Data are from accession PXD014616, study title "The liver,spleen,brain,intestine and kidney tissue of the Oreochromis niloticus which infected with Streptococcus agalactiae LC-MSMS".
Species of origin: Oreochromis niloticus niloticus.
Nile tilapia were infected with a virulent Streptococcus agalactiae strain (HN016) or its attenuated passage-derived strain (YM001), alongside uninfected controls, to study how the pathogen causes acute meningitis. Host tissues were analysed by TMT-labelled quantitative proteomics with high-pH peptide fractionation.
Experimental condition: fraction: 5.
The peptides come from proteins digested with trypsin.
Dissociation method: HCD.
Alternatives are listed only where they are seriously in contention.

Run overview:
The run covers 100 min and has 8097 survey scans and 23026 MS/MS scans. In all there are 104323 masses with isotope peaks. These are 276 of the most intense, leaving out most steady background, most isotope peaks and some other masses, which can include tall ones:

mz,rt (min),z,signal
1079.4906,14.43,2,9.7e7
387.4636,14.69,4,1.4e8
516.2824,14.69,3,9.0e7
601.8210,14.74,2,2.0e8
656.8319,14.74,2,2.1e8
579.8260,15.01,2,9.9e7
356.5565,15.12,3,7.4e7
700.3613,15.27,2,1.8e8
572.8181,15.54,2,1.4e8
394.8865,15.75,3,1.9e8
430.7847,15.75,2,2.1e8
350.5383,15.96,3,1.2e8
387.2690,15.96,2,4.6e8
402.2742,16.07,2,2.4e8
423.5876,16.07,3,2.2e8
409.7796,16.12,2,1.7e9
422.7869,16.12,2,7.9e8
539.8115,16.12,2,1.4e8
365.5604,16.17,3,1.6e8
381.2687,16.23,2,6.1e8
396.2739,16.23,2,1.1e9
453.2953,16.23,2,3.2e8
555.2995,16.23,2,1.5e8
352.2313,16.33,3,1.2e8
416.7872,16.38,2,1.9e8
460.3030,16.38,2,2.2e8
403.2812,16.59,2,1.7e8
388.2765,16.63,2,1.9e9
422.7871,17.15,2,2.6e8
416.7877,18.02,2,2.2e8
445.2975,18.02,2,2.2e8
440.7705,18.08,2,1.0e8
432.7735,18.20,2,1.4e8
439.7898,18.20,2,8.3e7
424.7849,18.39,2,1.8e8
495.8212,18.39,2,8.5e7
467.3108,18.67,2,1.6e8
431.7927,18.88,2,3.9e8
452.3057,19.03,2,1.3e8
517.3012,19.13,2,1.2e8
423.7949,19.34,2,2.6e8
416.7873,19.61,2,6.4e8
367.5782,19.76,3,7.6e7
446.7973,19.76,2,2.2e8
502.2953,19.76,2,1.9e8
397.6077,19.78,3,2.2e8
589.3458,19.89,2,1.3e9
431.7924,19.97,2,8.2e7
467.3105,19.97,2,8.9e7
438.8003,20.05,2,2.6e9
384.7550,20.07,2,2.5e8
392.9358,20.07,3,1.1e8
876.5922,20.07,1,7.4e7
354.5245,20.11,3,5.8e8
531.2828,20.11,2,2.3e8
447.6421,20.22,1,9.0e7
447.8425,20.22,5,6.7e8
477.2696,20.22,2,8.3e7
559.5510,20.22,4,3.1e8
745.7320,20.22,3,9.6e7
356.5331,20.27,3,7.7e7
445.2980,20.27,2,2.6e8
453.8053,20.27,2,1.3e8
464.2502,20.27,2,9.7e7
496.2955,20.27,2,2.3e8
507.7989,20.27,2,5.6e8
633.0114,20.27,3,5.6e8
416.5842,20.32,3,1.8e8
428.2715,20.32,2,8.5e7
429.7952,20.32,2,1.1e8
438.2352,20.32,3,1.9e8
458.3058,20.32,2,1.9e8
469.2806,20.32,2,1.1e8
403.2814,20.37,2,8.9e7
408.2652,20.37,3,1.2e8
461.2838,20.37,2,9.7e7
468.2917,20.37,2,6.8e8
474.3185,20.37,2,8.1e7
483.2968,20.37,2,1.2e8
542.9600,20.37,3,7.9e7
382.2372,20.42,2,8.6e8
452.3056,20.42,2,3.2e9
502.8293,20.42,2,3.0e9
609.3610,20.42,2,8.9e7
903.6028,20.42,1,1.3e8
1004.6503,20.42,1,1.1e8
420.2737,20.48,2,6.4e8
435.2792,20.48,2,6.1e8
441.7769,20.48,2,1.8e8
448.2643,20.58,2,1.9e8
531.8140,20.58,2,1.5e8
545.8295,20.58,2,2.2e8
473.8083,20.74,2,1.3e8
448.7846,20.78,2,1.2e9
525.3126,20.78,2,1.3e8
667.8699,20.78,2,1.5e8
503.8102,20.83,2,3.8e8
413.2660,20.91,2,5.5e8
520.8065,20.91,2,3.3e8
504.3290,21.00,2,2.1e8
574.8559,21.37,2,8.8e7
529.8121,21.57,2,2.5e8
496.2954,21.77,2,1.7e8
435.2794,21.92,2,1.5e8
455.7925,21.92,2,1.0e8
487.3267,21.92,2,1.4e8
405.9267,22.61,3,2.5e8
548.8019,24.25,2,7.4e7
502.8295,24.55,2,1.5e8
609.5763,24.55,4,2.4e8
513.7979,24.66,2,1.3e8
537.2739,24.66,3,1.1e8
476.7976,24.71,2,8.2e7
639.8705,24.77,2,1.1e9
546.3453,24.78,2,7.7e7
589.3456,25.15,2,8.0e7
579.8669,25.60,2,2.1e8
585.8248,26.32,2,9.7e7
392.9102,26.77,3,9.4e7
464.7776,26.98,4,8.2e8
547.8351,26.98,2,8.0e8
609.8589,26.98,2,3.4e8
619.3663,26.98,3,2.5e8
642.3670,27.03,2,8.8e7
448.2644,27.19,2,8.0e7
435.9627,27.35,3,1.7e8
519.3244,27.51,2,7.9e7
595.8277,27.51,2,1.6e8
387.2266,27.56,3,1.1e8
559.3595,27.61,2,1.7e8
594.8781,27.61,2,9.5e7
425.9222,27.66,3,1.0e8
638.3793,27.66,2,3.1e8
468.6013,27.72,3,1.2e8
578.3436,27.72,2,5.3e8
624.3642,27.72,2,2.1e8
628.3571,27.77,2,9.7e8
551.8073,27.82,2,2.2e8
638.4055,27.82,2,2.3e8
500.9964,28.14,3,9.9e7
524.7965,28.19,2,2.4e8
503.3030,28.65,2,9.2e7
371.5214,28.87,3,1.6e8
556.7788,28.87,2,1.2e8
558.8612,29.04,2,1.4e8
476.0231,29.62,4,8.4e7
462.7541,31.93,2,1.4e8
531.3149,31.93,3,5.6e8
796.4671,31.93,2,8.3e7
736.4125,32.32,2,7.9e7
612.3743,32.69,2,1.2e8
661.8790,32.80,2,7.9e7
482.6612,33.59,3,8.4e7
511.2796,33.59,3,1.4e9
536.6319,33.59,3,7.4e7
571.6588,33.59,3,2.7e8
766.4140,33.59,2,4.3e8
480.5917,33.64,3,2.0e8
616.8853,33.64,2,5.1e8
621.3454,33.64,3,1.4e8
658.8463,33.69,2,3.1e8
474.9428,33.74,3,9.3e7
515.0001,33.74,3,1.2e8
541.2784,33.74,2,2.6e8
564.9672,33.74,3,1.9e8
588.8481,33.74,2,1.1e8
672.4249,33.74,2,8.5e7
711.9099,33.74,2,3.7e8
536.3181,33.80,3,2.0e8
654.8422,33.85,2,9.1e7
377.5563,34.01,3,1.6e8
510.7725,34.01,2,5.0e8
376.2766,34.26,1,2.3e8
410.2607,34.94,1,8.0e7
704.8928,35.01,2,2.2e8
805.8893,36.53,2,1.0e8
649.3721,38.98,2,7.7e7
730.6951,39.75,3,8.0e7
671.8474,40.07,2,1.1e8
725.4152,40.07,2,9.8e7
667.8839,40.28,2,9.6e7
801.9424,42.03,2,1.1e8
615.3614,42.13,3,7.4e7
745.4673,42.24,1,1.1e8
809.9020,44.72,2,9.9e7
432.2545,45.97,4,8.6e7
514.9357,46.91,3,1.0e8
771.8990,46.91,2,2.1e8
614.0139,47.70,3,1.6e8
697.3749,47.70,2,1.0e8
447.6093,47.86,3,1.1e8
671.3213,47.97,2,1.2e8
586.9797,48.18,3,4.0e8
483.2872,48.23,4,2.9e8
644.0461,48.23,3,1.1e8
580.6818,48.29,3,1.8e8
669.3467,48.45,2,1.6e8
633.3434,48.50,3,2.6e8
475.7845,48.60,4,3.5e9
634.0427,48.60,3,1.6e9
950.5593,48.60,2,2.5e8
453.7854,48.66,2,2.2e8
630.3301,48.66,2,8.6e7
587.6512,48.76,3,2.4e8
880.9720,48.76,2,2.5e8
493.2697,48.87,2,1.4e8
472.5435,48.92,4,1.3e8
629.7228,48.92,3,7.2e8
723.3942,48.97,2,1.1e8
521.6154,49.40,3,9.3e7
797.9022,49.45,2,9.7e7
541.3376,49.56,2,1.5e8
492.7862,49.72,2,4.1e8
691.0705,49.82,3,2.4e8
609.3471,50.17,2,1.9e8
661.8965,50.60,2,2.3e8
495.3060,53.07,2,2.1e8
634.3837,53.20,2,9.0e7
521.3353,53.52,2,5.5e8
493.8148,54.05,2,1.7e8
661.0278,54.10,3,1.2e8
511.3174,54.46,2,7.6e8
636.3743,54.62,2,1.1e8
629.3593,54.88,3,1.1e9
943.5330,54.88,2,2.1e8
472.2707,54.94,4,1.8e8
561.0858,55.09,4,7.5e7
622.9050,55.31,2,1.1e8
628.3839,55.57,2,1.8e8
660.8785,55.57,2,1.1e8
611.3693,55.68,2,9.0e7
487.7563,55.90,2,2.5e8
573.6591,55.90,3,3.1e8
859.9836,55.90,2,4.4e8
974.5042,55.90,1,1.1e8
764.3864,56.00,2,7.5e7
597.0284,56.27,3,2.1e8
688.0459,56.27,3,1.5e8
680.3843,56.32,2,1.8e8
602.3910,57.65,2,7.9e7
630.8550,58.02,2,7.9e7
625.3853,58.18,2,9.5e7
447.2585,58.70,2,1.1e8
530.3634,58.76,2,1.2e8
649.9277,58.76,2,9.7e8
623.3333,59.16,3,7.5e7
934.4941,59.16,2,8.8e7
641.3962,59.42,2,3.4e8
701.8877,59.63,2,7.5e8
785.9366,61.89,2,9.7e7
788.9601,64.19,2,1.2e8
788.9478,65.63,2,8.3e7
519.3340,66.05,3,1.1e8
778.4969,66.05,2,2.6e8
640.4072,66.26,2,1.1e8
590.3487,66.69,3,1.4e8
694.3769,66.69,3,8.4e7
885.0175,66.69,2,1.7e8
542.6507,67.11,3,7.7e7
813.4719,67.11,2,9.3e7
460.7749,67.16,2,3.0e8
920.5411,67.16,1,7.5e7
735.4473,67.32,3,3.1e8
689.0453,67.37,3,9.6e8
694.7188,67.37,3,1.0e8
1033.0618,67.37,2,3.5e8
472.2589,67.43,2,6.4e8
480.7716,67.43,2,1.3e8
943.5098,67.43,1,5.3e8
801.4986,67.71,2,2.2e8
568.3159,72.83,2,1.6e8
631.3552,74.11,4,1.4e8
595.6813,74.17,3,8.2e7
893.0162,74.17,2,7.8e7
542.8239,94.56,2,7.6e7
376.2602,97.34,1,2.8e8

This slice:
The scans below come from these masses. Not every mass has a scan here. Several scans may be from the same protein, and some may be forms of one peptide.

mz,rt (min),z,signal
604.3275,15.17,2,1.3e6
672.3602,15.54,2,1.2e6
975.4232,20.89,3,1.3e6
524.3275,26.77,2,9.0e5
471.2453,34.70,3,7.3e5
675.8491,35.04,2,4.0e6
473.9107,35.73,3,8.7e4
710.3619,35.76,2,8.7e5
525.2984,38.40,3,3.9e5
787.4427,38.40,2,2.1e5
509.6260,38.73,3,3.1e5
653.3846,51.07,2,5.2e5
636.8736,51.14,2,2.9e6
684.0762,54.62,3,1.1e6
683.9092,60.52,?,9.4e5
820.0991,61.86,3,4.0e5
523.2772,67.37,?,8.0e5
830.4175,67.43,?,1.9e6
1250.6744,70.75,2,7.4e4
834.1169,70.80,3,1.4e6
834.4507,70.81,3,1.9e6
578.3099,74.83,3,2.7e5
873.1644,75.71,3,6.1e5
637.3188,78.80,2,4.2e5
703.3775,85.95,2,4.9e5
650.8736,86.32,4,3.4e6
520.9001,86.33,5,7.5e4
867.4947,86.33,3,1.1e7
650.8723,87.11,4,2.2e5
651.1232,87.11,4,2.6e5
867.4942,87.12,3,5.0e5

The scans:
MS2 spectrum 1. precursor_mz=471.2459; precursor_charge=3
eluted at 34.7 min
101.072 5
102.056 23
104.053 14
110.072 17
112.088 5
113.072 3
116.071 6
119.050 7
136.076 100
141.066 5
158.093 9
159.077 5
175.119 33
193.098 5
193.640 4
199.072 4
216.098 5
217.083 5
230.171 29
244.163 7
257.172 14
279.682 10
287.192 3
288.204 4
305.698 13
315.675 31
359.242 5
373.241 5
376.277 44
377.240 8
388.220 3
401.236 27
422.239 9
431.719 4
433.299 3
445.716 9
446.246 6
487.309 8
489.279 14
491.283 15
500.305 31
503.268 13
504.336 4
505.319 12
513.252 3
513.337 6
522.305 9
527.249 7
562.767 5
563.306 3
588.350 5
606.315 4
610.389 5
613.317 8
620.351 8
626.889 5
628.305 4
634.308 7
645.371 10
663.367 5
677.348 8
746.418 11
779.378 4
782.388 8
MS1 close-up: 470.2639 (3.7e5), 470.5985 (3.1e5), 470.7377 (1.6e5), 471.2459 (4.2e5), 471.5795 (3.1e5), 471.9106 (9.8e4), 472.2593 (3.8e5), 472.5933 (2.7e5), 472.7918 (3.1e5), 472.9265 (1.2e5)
Interpreted peaks: y1 175.12; y2 288.20; y3 359.24; y4 522.31; y6 782.39; b1^2 193.64; b3^2 315.68; b5^2 445.72; b6^2 527.25; b7^2 562.77; y1-NH3 158.09; b3-NH3 613.32; E immonium 102.06; M immonium 104.05; R-NH3 immonium 112.09; Y immonium 136.08; intact tag 230.17
Candidate sequences: {"[+229.1629]-REDMEYALR": "firm"}
Another precursor seems to contribute: [+229.1629]-GNVYTGVSQVR, 3+, precursor 470.26. Ions: b2 401.24; y4 489.28; b3 500.31; y5 588.35; y6 645.37; b4 663.37; y7 746.42

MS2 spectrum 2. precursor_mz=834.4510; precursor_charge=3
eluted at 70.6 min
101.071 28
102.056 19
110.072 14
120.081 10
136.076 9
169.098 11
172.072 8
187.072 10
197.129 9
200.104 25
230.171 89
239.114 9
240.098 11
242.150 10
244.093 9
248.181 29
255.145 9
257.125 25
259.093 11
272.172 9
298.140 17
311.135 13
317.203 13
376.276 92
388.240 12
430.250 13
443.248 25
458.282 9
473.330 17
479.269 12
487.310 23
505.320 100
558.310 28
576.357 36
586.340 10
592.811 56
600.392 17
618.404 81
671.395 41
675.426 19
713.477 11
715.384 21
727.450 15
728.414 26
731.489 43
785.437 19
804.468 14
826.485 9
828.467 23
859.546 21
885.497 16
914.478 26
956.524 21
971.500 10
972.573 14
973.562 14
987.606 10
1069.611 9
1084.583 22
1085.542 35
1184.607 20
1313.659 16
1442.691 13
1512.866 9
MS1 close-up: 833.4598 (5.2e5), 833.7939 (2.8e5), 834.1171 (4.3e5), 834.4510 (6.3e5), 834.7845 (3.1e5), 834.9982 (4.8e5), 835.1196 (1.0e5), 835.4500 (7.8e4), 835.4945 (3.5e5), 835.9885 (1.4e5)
Interpreted peaks: y1 376.28; y2 505.32; y3 618.40; y4 731.49; y5 859.55; y6 987.61; b2 430.25; b3 558.31; b4 671.40; b5 728.41; b6 785.44; b7 914.48; b8 971.50; b9 1085.54; b10 1184.61; b11 1313.66; b12 1442.69; y2-H2O 487.31; y3-H2O 600.39; y4-H2O 713.48; internal GN 172.07; internal GE 187.07; internal AQ 200.10; internal QL 242.15; internal GGE 244.09; internal QQ 257.13; internal EE 259.09; Q immonium 101.07; E immonium 102.06; intact tag 230.17
Candidate sequences: {"[+229.1629]-AEQLGGEGNVEEAQQLLEK[+229.1629] picked at isotope +1": "firm"}

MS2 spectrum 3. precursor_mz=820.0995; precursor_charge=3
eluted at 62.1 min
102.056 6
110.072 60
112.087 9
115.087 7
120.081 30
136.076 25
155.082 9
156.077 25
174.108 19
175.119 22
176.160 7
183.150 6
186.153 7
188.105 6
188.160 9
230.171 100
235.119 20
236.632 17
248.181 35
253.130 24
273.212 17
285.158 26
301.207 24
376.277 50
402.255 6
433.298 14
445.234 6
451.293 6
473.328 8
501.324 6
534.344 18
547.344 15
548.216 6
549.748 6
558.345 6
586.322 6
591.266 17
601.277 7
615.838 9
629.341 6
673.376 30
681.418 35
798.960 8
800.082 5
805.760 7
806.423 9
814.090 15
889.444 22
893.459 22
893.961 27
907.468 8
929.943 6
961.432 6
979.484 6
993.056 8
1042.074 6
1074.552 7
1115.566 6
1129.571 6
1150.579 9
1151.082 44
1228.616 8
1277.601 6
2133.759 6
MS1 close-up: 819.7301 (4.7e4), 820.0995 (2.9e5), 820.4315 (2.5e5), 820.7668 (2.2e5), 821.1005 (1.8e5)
Interpreted peaks: y1 376.28; y2 433.30; y3 534.34; y4 681.42; y9 1228.62; y14^2 893.46; y16^2 979.48; b1 301.21; b2 402.26; b3 501.32; b4 558.35; b5 673.38; b9 1074.55; b10^2 615.84; b15^2 889.44; a1 273.21; a3 473.33; parent-H2O^3 814.09; internal PGMFD 548.22; R-NH3 immonium 112.09; F immonium 120.08; intact tag 230.17; y14^2 13C 893.96
Candidate sequences: {"[+229.1629]-ATVGDVNTSRPGMFDFTGK[+229.1629]": "firm"}

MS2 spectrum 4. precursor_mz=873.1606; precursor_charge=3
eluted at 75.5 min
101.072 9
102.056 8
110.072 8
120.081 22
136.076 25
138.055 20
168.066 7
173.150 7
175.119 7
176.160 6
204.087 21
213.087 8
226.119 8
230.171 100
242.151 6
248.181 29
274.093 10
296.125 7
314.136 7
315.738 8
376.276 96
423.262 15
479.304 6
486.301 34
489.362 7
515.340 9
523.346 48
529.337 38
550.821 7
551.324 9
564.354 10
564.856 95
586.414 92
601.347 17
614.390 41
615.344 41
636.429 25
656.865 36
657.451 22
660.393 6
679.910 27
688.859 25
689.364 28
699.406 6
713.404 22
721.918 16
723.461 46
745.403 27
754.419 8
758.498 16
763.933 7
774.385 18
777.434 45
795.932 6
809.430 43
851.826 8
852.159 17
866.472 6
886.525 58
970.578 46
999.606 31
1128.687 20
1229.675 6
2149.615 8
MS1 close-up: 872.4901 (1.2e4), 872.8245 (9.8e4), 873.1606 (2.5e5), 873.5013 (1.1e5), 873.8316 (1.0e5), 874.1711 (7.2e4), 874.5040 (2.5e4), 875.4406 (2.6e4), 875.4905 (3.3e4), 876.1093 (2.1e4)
Interpreted peaks: y1 376.28; y2 523.35; y3 636.43; y4 723.46; y5 886.53; y6 999.61; b5^2 486.30; b6^2 550.82; b7 1229.68; b7^2 615.34; b8^2 688.86; b9^2 745.40; b10^2 809.43; internal PTD-H2O 296.13; internal PTD 314.14; Q immonium 101.07; E immonium 102.06; F immonium 120.08; Y immonium 136.08; intact tag 230.17; b6^2 13C 551.32; b8^2 13C 689.36
Candidate sequences: {"[+229.1629]-AK[+229.1629]PTDEEM[+15.9949]LQIYSLFK[+229.1629] picked at isotope +1": "firm"}

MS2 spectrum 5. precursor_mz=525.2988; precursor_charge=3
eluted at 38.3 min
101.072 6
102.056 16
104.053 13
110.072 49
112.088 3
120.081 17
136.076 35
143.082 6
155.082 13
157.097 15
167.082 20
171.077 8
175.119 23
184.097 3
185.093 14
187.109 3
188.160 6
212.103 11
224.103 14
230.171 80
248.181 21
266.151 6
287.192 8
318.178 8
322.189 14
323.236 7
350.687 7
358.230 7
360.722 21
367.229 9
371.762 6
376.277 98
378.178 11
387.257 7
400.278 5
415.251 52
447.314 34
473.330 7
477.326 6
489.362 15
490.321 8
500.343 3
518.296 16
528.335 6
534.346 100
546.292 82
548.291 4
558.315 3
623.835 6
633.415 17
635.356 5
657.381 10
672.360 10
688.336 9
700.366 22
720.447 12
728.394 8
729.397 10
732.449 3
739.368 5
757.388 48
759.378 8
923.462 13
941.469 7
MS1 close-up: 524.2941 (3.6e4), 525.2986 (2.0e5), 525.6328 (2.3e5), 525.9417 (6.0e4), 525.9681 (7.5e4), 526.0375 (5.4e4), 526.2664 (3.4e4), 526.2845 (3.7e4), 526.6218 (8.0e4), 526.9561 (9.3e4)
Interpreted peaks: y1 376.28; y2 447.31; y3 534.35; y4 633.42; y5 720.45; b1 287.19; b2 415.25; b3 546.29; b5 700.37; b6 757.39; b8 941.47; b8-H2O 923.46; a2 387.26; a3 518.30; a6 729.40; internal PG 155.08; internal PS-CO 157.10; internal PS-H2O 167.08; internal PS 185.09; internal SV 187.11; internal PGG 212.10; Q immonium 101.07; M immonium 104.05; intact tag 230.17
Candidate sequences: {"[+229.1629]-GQMPGGPSVSAK[+229.1629]": "firm"}

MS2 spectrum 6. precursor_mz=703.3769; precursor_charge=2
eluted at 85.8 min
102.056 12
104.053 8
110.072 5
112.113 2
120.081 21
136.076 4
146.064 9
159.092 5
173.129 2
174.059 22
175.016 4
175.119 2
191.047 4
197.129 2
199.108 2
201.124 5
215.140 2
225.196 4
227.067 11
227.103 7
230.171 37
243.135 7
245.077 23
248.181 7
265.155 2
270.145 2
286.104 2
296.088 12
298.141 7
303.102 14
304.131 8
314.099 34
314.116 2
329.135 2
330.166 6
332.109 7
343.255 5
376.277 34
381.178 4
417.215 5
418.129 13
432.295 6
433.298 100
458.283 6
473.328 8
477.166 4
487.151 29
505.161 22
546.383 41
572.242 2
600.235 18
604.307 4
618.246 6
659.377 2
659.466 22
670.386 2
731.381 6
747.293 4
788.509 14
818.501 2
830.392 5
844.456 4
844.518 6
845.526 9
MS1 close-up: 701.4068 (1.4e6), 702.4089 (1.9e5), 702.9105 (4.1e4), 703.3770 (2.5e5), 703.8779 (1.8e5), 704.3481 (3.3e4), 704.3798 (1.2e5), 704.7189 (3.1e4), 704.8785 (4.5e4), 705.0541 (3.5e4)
Interpreted peaks: y1 376.28; y2 433.30; y3 546.38; y4 659.47; y5 788.51; b1 174.06; b2 303.10; b3 418.13; b4 505.16; b5 618.25; b6 747.29; b4-H2O 487.15; b5-H2O 600.24; a1 146.06; a4 477.17; internal SL-CO 173.13; internal SL 201.12; internal LE-CO 215.14; internal ED-H2O 227.07; internal LE 243.14; internal ED 245.08; internal EDS-H2O 314.10; internal SLE 330.17; internal EDS 332.11; E immonium 102.06; M immonium 104.05; intact tag 230.17
Candidate sequences: {"[+42.0106]-MEDSLELIGK[+229.1629]": "firm"}

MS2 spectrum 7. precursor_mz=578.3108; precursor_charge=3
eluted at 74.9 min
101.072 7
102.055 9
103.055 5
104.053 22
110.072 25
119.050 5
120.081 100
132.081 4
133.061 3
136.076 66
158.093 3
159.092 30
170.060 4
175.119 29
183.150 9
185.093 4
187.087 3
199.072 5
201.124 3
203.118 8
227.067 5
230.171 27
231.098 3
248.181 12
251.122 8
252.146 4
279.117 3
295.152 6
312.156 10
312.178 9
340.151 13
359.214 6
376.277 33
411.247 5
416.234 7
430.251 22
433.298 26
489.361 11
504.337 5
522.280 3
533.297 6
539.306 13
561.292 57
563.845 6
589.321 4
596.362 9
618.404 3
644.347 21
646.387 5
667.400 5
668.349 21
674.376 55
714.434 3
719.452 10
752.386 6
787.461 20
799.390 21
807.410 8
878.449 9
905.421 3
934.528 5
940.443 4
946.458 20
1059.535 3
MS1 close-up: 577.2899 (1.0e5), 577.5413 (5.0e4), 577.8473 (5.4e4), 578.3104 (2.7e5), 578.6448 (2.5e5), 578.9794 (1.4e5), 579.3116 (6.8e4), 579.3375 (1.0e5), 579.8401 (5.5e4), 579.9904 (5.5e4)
Interpreted peaks: y1 175.12; y2 312.18; y3 411.25; y4 539.31; y5 668.35; y6 799.39; y7 946.46; y8 1059.54; b1 359.21; b2 430.25; b3 561.29; b4 674.38; b5 787.46; b6 934.53; y1-NH3 158.09; y2-NH3 295.15; y4-NH3 522.28; a3 533.30; internal FM-CO 251.12; internal FM 279.12; Q immonium 101.07; E immonium 102.06; M immonium 104.05; H immonium 110.07; F immonium 120.08; intact tag 230.17
Candidate sequences: {"[+229.1629]-EAMLIFMEQVHR": "firm"}

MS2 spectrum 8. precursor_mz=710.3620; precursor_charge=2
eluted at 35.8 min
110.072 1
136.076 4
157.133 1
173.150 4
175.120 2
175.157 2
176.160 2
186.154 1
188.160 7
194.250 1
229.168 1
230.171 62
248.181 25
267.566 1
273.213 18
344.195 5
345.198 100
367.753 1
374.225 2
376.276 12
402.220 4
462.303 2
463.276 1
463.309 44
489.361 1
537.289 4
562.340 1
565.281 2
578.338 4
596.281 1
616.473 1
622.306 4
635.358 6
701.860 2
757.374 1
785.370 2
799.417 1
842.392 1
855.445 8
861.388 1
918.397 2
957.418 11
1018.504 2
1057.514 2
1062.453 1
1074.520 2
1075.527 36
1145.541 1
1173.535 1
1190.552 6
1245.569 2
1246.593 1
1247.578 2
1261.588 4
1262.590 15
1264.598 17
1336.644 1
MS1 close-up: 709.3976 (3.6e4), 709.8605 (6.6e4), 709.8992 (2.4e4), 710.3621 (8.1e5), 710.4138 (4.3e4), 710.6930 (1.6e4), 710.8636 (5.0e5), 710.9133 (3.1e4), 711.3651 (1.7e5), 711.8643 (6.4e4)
Interpreted peaks: y1 376.28; y2 463.31; y3 578.34; y4 635.36; y6 855.45; y7 1018.50; y8 1075.53; b1 345.20; b2 402.22; b3 565.28; b4 622.31; b5 785.37; b6 842.39; b7 957.42; y8-H2O 1057.51; a2 374.23; a3 537.29; a5 757.37; Y immonium 136.08; intact tag 230.17
Candidate sequences: {"[+229.1629]-N[+0.9840]GYGYGDSK[+229.1629]": "firm"}

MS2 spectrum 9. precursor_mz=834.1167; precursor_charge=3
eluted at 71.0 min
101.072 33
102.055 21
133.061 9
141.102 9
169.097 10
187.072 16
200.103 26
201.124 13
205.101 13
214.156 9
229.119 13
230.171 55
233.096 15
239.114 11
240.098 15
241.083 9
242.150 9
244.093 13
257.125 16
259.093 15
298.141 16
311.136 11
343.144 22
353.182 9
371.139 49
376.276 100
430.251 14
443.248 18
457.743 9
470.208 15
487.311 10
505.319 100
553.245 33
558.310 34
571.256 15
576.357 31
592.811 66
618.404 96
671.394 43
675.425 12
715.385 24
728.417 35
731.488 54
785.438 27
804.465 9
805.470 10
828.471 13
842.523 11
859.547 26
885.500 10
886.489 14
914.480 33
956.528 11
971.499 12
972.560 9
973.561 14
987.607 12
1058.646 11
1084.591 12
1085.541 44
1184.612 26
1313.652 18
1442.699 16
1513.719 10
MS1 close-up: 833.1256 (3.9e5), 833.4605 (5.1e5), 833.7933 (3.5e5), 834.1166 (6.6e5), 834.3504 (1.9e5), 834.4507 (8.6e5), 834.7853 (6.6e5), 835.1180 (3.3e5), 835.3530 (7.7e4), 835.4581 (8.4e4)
Interpreted peaks: y1 376.28; y2 505.32; y3 618.40; y4 731.49; y5 859.55; y6 987.61; y7 1058.65; b2 430.25; b3 558.31; b4 671.39; b5 728.42; b6 785.44; b7 914.48; b8 971.50; b9 1085.54; b10 1184.61; b11 1313.65; b12 1442.70; y2-H2O 487.31; y5-NH3 842.52; a7 886.49; internal GE 187.07; internal AQ 200.10; internal VE-CO 201.12; internal QL-CO 214.16; internal VE 229.12; internal EE-H2O 241.08; internal QL 242.15; internal GGE 244.09; internal QQ 257.13; internal EE 259.09; Q immonium 101.07; E immonium 102.06; intact tag 230.17
Candidate sequences: {"[+229.1629]-AEQLGGEGNVEEAQQLLEK[+229.1629]": "firm"}

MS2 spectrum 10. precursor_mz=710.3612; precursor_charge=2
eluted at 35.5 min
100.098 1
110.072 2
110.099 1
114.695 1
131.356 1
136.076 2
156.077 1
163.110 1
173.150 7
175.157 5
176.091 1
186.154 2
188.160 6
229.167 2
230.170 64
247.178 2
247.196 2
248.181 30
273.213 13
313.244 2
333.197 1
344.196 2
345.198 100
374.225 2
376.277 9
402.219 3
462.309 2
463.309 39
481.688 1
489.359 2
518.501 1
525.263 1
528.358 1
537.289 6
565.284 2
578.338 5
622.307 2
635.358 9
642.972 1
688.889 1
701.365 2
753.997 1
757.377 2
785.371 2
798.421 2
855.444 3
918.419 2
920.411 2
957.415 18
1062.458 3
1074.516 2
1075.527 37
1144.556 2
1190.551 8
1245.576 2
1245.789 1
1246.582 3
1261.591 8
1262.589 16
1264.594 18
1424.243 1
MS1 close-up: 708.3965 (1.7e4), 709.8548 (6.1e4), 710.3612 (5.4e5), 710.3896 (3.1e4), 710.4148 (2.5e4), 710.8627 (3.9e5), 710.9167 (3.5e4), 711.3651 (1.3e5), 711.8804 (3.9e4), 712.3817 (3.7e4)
Same precursor as scan 8 and at about the same time. Recurring here: that scan's b5, b7, y1, y2, y3, y4, y6 and y8.
Interpreted peaks: y1 376.28; y2 463.31; y3 578.34; y4 635.36; y5 798.42; y6 855.44; y8 1075.53; b1 345.20; b2 402.22; b3 565.28; b4 622.31; b5 785.37; b7 957.42; a2 374.23; a3 537.29; a5 757.38; parent-H2O^2 701.37; Y immonium 136.08; intact tag 230.17
Candidate sequences: {"[+229.1629]-N[+0.9840]GYGYGDSK[+229.1629]": "firm"}

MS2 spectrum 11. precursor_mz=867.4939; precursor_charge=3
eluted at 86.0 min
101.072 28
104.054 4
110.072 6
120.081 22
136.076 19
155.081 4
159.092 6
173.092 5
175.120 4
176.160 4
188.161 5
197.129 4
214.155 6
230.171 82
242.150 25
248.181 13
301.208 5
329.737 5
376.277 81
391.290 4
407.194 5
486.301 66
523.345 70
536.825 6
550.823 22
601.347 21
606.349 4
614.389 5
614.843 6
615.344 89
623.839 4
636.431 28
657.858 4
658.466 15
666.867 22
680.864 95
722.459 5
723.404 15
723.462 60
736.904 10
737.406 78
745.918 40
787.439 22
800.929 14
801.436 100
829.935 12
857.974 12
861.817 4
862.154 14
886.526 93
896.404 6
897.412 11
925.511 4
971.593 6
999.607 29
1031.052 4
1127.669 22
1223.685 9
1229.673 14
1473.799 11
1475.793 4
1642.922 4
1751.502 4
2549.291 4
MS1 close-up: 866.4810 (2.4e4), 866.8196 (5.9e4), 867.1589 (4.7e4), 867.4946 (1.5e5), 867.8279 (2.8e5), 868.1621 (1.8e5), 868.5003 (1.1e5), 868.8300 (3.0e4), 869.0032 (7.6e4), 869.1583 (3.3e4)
Interpreted peaks: y1 376.28; y2 523.35; y3 636.43; y4 723.46; y5 886.53; y6 999.61; y7 1127.67; b1 301.21; b2 658.47; b2^2 329.74; b5 971.59; b5^2 486.30; b6^2 550.82; b7 1229.67; b7^2 615.34; b8^2 680.86; b9 1473.80; b9^2 737.41; b10^2 801.44; b11^2 857.97; b14-NH3^2 1031.05; parent-NH3^3 861.82; internal LQ-CO 214.16; internal LQ 242.15; Q immonium 101.07; M immonium 104.05; F immonium 120.08; Y immonium 136.08; intact tag 230.17
Candidate sequences: {"[+229.1629]-AK[+229.1629]PTDEEMLQIYSLFK[+229.1629]": "firm"}

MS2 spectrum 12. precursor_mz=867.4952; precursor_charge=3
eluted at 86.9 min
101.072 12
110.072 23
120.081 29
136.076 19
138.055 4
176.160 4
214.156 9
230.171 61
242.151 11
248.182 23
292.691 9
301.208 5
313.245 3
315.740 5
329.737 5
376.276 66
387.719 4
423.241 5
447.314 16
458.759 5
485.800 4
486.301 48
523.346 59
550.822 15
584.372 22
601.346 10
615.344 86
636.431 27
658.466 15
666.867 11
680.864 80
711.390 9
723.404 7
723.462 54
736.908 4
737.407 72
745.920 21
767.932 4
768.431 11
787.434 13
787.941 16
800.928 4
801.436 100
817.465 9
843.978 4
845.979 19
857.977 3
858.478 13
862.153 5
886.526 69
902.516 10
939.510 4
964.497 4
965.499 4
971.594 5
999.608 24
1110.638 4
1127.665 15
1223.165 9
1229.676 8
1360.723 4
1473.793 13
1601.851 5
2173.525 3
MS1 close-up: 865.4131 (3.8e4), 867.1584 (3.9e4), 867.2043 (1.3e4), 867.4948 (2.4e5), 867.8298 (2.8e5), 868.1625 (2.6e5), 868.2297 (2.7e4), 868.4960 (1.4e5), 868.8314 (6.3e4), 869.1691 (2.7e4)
The same precursor as scan 11. Shared peaks include scan 11's b11^2, y1, y2, y3, y4, y5, y6 and y7.
Interpreted peaks: y1 376.28; y2 523.35; y3 636.43; y4 723.46; y5 886.53; y6 999.61; y7 1127.67; b1 301.21; b2 658.47; b2^2 329.74; b5 971.59; b5^2 486.30; b6^2 550.82; b7 1229.68; b7^2 615.34; b8 1360.72; b8^2 680.86; b9 1473.79; b9^2 737.41; b10 1601.85; b10^2 801.44; b11^2 857.98; b12^2 939.51; y7-NH3 1110.64; internal LQ-CO 214.16; internal LQ 242.15; Q immonium 101.07; F immonium 120.08; Y immonium 136.08; intact tag 230.17
Candidate sequences: {"[+229.1629]-AK[+229.1629]PTDEEMLQIYSLFK[+229.1629]": "firm"}

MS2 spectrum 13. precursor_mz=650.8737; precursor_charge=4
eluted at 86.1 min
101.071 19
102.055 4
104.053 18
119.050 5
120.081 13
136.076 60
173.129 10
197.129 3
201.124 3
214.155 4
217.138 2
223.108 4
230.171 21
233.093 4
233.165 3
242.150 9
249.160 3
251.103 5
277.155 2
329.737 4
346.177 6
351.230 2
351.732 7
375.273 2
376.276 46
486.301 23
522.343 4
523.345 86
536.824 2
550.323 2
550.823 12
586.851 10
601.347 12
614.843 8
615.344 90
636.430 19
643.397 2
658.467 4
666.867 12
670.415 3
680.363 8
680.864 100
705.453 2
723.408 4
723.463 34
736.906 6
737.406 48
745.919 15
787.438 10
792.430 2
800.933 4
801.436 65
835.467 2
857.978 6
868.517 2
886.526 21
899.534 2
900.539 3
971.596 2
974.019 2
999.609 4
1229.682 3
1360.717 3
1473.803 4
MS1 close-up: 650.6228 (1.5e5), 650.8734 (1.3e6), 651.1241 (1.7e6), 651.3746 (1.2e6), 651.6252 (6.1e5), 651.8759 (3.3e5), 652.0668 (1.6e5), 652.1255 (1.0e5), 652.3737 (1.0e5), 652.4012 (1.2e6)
The same neutral mass as scan 12, at another charge. Recurring here: scan 12's b10^2, b11^2, y1, y2, y3, y4, y5 and y6.
Interpreted peaks: y1 376.28; y2 523.35; y3 636.43; y4 723.46; y5 886.53; y6 999.61; b2 658.47; b2^2 329.74; b5 971.60; b5^2 486.30; b6^2 550.82; b7 1229.68; b7^2 615.34; b8 1360.72; b8^2 680.86; b9 1473.80; b9^2 737.41; b10^2 801.44; b11^2 857.98; y4-H2O 705.45; y5-H2O 868.52; b10-H2O^2 792.43; b13-H2O^2 974.02; internal SL-CO 173.13; internal SL 201.12; internal LQ-CO 214.16; internal YS-CO 223.11; internal YS-H2O 233.09; internal LQ 242.15; internal IY-CO 249.16; internal YS 251.10; internal IY 277.16; Q immonium 101.07; E immonium 102.06; M immonium 104.05; F immonium 120.08; Y immonium 136.08; intact tag 230.17
Candidate sequences: {"[+229.1629]-AK[+229.1629]PTDEEMLQIYSLFK[+229.1629]": "firm"}

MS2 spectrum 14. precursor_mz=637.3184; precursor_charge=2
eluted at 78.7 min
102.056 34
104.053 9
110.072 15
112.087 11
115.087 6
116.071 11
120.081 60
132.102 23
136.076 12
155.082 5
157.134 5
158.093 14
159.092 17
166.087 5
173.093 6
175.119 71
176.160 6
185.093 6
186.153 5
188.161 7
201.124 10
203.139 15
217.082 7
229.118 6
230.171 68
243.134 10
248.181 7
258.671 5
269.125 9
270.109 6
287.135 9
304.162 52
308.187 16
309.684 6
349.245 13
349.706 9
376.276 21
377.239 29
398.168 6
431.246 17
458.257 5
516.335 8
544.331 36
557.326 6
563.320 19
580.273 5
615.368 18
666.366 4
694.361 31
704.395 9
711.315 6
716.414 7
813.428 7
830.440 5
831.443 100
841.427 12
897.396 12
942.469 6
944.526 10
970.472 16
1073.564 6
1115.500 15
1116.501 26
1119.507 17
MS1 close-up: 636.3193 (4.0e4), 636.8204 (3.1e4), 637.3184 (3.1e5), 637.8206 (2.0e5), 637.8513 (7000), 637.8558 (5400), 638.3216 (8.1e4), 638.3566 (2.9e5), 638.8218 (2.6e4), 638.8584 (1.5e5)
Interpreted peaks: y1 175.12; y2 304.16; y4 580.27; y5 711.32; y6 897.40; b1 377.24; b2 563.32; b3 694.36; b4 841.43; b5 970.47; y1-NH3 158.09; y2-NH3 287.14; a1 349.25; a3 666.37; a4 813.43; E immonium 102.06; M immonium 104.05; R-NH3 immonium 112.09; F immonium 120.08; W immonium 159.09; intact tag 230.17
Candidate sequences: {"[+229.1629]-FWMFEER": "firm"}

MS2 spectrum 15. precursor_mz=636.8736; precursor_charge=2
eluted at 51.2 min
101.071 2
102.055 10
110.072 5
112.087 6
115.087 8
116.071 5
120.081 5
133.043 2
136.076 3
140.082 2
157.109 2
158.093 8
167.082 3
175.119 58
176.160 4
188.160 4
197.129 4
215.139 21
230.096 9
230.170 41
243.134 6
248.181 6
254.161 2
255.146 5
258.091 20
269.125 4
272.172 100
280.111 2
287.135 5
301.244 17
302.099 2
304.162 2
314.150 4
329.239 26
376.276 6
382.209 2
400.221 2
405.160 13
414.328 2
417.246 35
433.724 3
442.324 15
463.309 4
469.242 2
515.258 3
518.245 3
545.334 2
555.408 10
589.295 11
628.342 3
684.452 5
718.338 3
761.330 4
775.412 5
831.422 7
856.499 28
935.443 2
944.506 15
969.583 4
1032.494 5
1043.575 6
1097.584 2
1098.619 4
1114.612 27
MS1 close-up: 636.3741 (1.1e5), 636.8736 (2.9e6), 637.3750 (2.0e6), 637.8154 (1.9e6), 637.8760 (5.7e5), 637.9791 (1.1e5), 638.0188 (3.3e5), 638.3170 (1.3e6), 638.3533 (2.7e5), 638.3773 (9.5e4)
Interpreted peaks: y1 175.12; y2 304.16; y3 417.25; y5 589.30; y6 718.34; y7 831.42; y8 944.51; b1 329.24; b2 442.32; b3 555.41; b4 684.45; b6 856.50; b7 969.58; b8 1098.62; y1-H2O 157.11; y1-NH3 158.09; y2-NH3 287.14; y3-NH3 400.22; a1 301.24; a2 414.33; internal IE-CO 215.14; internal IE 243.13; internal EGD 302.10; E immonium 102.06; R-NH3 immonium 112.09; intact tag 230.17
Candidate sequences: {"[+229.1629]-VIIEGDLER": "firm"}

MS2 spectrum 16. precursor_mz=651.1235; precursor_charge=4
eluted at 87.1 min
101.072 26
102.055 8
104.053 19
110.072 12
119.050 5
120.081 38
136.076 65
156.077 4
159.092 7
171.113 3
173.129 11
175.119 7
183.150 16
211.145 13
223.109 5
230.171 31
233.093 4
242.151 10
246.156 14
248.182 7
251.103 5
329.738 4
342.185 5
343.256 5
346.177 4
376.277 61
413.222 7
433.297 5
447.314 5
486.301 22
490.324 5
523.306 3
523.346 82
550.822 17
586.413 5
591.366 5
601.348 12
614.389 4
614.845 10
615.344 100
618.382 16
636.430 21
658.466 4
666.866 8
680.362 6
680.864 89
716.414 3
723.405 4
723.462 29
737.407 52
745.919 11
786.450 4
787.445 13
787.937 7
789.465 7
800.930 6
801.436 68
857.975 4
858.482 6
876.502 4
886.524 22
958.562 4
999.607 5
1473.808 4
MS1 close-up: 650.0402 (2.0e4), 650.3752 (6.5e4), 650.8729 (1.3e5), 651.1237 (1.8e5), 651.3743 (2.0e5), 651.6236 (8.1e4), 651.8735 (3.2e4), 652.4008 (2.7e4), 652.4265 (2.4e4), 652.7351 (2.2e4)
Interpreted peaks: y1 376.28; y2 523.35; y3 636.43; y4 723.46; y5 886.52; y6 999.61; b2 658.47; b2^2 329.74; b5^2 486.30; b6^2 550.82; b7^2 615.34; b8^2 680.86; b9 1473.81; b9^2 737.41; b10^2 801.44; b11^2 857.98; internal YS-CO 223.11; internal YS-H2O 233.09; internal LQ 242.15; internal YS 251.10; Q immonium 101.07; E immonium 102.06; M immonium 104.05; F immonium 120.08; Y immonium 136.08; intact tag 230.17; b11^2 13C 858.48
Candidate sequences: {"[+229.1629]-AK[+229.1629]PTDEEMLQIYSLFK[+229.1629] picked at isotope +1": "firm"}

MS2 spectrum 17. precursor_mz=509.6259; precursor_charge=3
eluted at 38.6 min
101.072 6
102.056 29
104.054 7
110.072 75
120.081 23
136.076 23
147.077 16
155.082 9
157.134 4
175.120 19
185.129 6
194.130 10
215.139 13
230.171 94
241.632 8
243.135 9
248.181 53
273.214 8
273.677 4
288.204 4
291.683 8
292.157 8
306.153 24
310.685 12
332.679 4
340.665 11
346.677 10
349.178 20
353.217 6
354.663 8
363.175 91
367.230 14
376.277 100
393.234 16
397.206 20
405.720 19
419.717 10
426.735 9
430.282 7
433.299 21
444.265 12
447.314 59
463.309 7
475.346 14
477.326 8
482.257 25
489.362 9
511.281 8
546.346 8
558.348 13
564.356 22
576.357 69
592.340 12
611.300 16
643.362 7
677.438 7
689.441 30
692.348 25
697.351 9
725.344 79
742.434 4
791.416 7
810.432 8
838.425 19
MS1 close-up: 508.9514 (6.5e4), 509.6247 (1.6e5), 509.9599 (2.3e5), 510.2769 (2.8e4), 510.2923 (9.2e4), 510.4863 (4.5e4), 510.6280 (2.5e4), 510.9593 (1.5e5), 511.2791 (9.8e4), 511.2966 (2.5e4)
Interpreted peaks: y1 376.28; y2 447.31; y3 576.36; y4 689.44; b1 367.23; b2 482.26; b2^2 241.63; b3 611.30; b3^2 306.15; b4 725.34; b4^2 363.18; b5 838.43; b5^2 419.72; y3-H2O 558.35; b4-NH3^2 354.66; a4 697.35; a5 810.43; internal LE-CO 215.14; internal LE 243.14; E immonium 102.06; H immonium 110.07; intact tag 230.17
Candidate sequences: {"[+229.1629]-HDENILEAK[+229.1629]": "firm"}

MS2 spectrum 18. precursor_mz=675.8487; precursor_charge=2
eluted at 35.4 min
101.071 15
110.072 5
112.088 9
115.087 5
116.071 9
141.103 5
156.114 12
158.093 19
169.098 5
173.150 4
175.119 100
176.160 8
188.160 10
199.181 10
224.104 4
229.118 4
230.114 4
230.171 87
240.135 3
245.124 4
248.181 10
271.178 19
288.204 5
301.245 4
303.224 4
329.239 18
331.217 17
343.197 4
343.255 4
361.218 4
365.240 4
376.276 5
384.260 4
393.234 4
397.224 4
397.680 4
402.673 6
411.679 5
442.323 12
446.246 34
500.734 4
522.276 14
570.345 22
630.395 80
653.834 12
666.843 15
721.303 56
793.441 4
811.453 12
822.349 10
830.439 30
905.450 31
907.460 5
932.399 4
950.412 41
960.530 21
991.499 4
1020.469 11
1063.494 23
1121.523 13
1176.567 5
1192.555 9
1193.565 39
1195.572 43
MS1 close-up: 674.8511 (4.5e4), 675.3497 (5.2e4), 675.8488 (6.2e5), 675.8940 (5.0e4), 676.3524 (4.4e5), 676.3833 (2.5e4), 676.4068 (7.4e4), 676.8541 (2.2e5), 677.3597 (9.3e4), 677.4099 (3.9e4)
Interpreted peaks: y1 175.12; y2 288.20; y5 630.40; y7 905.45; y8 1020.47; b1 331.22; b2 446.25; b4 721.30; b5 822.35; b6 950.41; b7 1063.49; b8 1176.57; y1-NH3 158.09; y2-NH3 271.18; y3-NH3 384.26; b6-H2O 932.40; a1 303.22; parent-H2O^2 666.84; internal TQ 230.11; internal TQL 343.20; Q immonium 101.07; R-NH3 immonium 112.09; intact tag 230.17
Candidate sequences: {"[+229.1629]-TDC[+57.0215]DTQLIR": "firm"}

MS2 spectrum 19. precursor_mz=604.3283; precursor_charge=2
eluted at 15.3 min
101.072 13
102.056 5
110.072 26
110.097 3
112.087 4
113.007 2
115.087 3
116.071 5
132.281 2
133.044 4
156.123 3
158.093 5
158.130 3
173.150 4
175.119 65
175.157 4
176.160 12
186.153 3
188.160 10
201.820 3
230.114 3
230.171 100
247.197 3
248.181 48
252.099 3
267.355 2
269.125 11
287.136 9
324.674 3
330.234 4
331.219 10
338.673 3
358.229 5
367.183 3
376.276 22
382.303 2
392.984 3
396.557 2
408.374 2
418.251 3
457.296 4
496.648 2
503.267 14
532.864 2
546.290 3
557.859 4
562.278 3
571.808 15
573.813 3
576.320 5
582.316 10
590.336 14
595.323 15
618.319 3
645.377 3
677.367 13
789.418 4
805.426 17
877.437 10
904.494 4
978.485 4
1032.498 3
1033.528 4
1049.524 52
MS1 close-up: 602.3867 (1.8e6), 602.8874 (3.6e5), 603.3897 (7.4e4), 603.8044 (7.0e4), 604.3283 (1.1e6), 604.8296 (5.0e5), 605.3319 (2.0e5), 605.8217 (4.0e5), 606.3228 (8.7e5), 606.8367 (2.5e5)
Interpreted peaks: y1 175.12; y5 618.32; y8 877.44; b1 331.22; b2 418.25; b4 590.34; b5 677.37; b6 805.43; b7 904.49; b8 1033.53; y1-NH3 158.09; y2-NH3 287.14; parent-H2O^2 595.32; Q immonium 101.07; E immonium 102.06; R-NH3 immonium 112.09; intact tag 230.17
Candidate sequences: {"[+229.1629]-TSTASQVER": "good"}

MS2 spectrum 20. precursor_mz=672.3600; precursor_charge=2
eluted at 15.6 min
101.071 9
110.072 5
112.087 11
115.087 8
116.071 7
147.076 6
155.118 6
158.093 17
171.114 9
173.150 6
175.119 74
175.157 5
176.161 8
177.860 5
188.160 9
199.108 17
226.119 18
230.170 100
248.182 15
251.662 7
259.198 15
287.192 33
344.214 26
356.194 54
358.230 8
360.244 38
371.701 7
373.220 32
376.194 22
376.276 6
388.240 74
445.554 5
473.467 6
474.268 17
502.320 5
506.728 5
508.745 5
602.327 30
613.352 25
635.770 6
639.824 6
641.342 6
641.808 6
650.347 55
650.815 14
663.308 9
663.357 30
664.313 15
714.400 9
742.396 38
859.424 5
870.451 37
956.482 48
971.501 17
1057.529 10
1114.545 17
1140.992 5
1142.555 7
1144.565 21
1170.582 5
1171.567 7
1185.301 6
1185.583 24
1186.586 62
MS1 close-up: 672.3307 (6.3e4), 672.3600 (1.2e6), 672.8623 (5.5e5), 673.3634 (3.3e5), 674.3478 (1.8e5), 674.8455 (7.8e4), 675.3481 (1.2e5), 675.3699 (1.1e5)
Interpreted peaks: y1 175.12; y3 373.22; y4 474.27; y5 602.33; y7 859.42; y8 956.48; y9 1057.53; b1 287.19; b2 388.24; b4 613.35; b5 742.40; b6 870.45; b7 971.50; y1-NH3 158.09; y3-NH3 356.19; a1 259.20; a2 360.24; a5 714.40; parent-H2O^2 663.36; internal TP-CO 171.11; internal TP 199.11; internal PQ 226.12; Q immonium 101.07; R-NH3 immonium 112.09; intact tag 230.17
Candidate sequences: {"[+229.1629]-GTPQEQTPTR": "firm"}

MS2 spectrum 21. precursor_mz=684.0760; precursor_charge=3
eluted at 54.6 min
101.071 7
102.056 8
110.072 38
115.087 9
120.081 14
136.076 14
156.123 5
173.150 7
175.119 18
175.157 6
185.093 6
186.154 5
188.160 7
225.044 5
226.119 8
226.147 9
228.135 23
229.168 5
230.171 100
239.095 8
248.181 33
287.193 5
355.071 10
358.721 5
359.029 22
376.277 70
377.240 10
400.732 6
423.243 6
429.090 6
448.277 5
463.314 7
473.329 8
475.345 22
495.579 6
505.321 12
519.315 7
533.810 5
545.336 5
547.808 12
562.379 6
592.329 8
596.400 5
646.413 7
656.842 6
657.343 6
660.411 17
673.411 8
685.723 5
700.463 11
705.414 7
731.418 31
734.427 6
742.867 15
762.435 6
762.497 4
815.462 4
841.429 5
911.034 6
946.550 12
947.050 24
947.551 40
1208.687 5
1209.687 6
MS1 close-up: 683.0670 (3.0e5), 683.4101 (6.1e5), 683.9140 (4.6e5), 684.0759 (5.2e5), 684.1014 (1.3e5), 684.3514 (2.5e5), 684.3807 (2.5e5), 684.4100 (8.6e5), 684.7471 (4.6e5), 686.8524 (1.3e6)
Interpreted peaks: y1 376.28; y2 505.32; y4 731.42; y8^2 673.41; b1 287.19; b4 592.33; b5 705.41; b6 762.44; b9^2 660.41; E immonium 102.06; F immonium 120.08; intact tag 230.17
Candidate sequences: {"[+229.1629]-GGFTIGLSK[+229.1629]PEEK[+229.1629]": "firm"}

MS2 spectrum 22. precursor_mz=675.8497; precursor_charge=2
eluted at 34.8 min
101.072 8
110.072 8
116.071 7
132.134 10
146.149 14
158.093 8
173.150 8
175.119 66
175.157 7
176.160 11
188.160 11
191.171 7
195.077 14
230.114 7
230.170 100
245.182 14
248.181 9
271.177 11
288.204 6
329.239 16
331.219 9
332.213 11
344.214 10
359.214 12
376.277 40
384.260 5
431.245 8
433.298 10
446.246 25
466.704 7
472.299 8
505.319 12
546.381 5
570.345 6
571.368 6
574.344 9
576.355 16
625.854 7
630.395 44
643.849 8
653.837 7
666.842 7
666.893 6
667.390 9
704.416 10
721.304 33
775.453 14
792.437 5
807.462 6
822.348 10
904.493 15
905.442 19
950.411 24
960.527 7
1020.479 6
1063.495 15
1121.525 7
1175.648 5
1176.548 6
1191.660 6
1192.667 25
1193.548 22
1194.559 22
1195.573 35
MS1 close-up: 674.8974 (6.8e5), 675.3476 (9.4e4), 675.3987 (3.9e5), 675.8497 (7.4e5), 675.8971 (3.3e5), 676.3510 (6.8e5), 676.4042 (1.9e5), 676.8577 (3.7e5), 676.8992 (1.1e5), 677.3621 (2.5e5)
Same precursor as scan 18. Recurring here: that scan's b4, b5, b6, b7, y1, y2, y5 and y8.
Interpreted peaks: y1 175.12; y2 288.20; y5 630.40; y8 1020.48; b1 331.22; b2 446.25; b4 721.30; b5 822.35; b6 950.41; b7 1063.50; y1-NH3 158.09; y2-NH3 271.18; y3-NH3 384.26; parent-H2O^2 666.84; Q immonium 101.07; intact tag 230.17
Candidate sequences: {"[+229.1629]-TDC[+57.0215]DTQLIR": "firm"}

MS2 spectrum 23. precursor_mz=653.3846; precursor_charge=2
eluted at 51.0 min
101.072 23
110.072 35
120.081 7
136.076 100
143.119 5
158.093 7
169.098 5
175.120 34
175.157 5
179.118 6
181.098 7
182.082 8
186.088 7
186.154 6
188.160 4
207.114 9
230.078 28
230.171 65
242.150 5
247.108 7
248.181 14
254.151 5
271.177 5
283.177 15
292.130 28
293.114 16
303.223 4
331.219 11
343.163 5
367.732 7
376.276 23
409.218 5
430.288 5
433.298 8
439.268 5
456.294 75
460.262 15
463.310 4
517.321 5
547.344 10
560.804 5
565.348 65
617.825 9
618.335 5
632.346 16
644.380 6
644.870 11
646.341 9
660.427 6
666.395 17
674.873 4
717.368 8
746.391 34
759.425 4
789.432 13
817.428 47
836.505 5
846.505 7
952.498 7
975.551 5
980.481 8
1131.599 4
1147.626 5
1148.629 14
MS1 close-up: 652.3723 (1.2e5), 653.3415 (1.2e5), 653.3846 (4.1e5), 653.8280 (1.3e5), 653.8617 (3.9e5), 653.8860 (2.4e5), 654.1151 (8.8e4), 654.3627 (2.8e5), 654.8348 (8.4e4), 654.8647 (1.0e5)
Interpreted peaks: y1 376.28; y2 433.30; y3 547.34; y4 660.43; y5 846.51; y6 975.55; b1 331.22; b2 460.26; b3 646.34; b4 759.43; a1 303.22; parent-H2O^2 644.38; parent-NH3^2 644.87; intact tag 230.17
Candidate sequences: {"[+229.1629]-TEWLNGK[+229.1629]": "good"}

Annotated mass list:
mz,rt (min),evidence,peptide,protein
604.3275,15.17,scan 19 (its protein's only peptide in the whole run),[+229.1629]-TSTASQVER,ROGDI (rests on one peptide)
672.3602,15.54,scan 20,[+229.1629]-GTPQEQTPTR,EDC3
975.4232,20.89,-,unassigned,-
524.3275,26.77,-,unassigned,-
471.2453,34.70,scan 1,[+229.1629]-REDMEYALR,srsf9
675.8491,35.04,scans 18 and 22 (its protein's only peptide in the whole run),[+229.1629]-TDC[+57.0215]DTQLIR,CCT6B (rests on one peptide)
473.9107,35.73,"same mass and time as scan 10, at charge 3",[+229.1629]-N[+0.9840]GYGYGDSK[+229.1629],srsf9
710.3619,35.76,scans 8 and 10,[+229.1629]-N[+0.9840]GYGYGDSK[+229.1629],srsf9
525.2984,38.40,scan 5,[+229.1629]-GQMPGGPSVSAK[+229.1629],KDM3B
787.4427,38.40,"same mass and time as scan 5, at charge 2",[+229.1629]-GQMPGGPSVSAK[+229.1629],KDM3B
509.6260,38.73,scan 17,[+229.1629]-HDENILEAK[+229.1629],EDC3
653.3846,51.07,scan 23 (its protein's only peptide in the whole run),[+229.1629]-TEWLNGK[+229.1629],PPIF (rests on one peptide)
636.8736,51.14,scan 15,[+229.1629]-VIIEGDLER,TPM1
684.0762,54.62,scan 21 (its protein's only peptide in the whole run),[+229.1629]-GGFTIGLSK[+229.1629]PEEK[+229.1629],nup153 (rests on one peptide)
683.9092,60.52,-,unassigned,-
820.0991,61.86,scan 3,[+229.1629]-ATVGDVNTSRPGMFDFTGK[+229.1629],DBI
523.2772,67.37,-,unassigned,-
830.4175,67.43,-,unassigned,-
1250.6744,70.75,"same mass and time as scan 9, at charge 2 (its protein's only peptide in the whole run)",[+229.1629]-AEQLGGEGNVEEAQQLLEK[+229.1629],Zgc:158803 (A0A669DMT8) (rests on one peptide)
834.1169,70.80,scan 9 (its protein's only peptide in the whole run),[+229.1629]-AEQLGGEGNVEEAQQLLEK[+229.1629],Zgc:158803 (A0A669DMT8) (rests on one peptide)
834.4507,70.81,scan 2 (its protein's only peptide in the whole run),[+229.1629]-AEQLGGEGNVEEAQQLLEK[+229.1629] picked at isotope +1,Zgc:158803 (A0A669DMT8) (rests on one peptide)
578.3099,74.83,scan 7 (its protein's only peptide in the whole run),[+229.1629]-EAMLIFMEQVHR,AEBP1 (rests on one peptide)
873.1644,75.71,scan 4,[+229.1629]-AK[+229.1629]PTDEEM[+15.9949]LQIYSLFK[+229.1629] picked at isotope +1,DBI
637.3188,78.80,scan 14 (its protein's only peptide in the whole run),[+229.1629]-FWMFEER,NDUFS2 (rests on one peptide)
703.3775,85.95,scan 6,[+42.0106]-MEDSLELIGK[+229.1629],KDM3B
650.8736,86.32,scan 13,[+229.1629]-AK[+229.1629]PTDEEMLQIYSLFK[+229.1629],DBI
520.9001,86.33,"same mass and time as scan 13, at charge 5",[+229.1629]-AK[+229.1629]PTDEEMLQIYSLFK[+229.1629],DBI
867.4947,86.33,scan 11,[+229.1629]-AK[+229.1629]PTDEEMLQIYSLFK[+229.1629],DBI
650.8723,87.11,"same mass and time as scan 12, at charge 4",[+229.1629]-AK[+229.1629]PTDEEMLQIYSLFK[+229.1629],DBI
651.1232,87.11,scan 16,[+229.1629]-AK[+229.1629]PTDEEMLQIYSLFK[+229.1629] picked at isotope +1,DBI
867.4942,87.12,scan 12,[+229.1629]-AK[+229.1629]PTDEEMLQIYSLFK[+229.1629],DBI

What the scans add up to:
- Scans 1, 8 and 10: 2 peptides of Serine/arginine-rich splicing factor 9 (srsf9, I3K8W9). These scans cover residues 63-71 and 148-156 of its 241 residues.
- Scans 3, 4, 11, 12, 13 and 16: 2 peptides of Acyl-CoA-binding protein (DBI, A0A669DXE3). These scans cover residues 72-87 and 89-107 of its 141 residues.
- Scans 5 and 6: 2 peptides of Lysine-specific demethylase (KDM3B, A0A669CJK7). These scans cover residues 1-10 and 853-864 of its 1845 residues.
- Scans 17 and 20: 2 peptides of Enhancer of mRNA-decapping protein 3 (EDC3, I3JP08). These scans cover residues 204-213 and 216-224 of its 478 residues.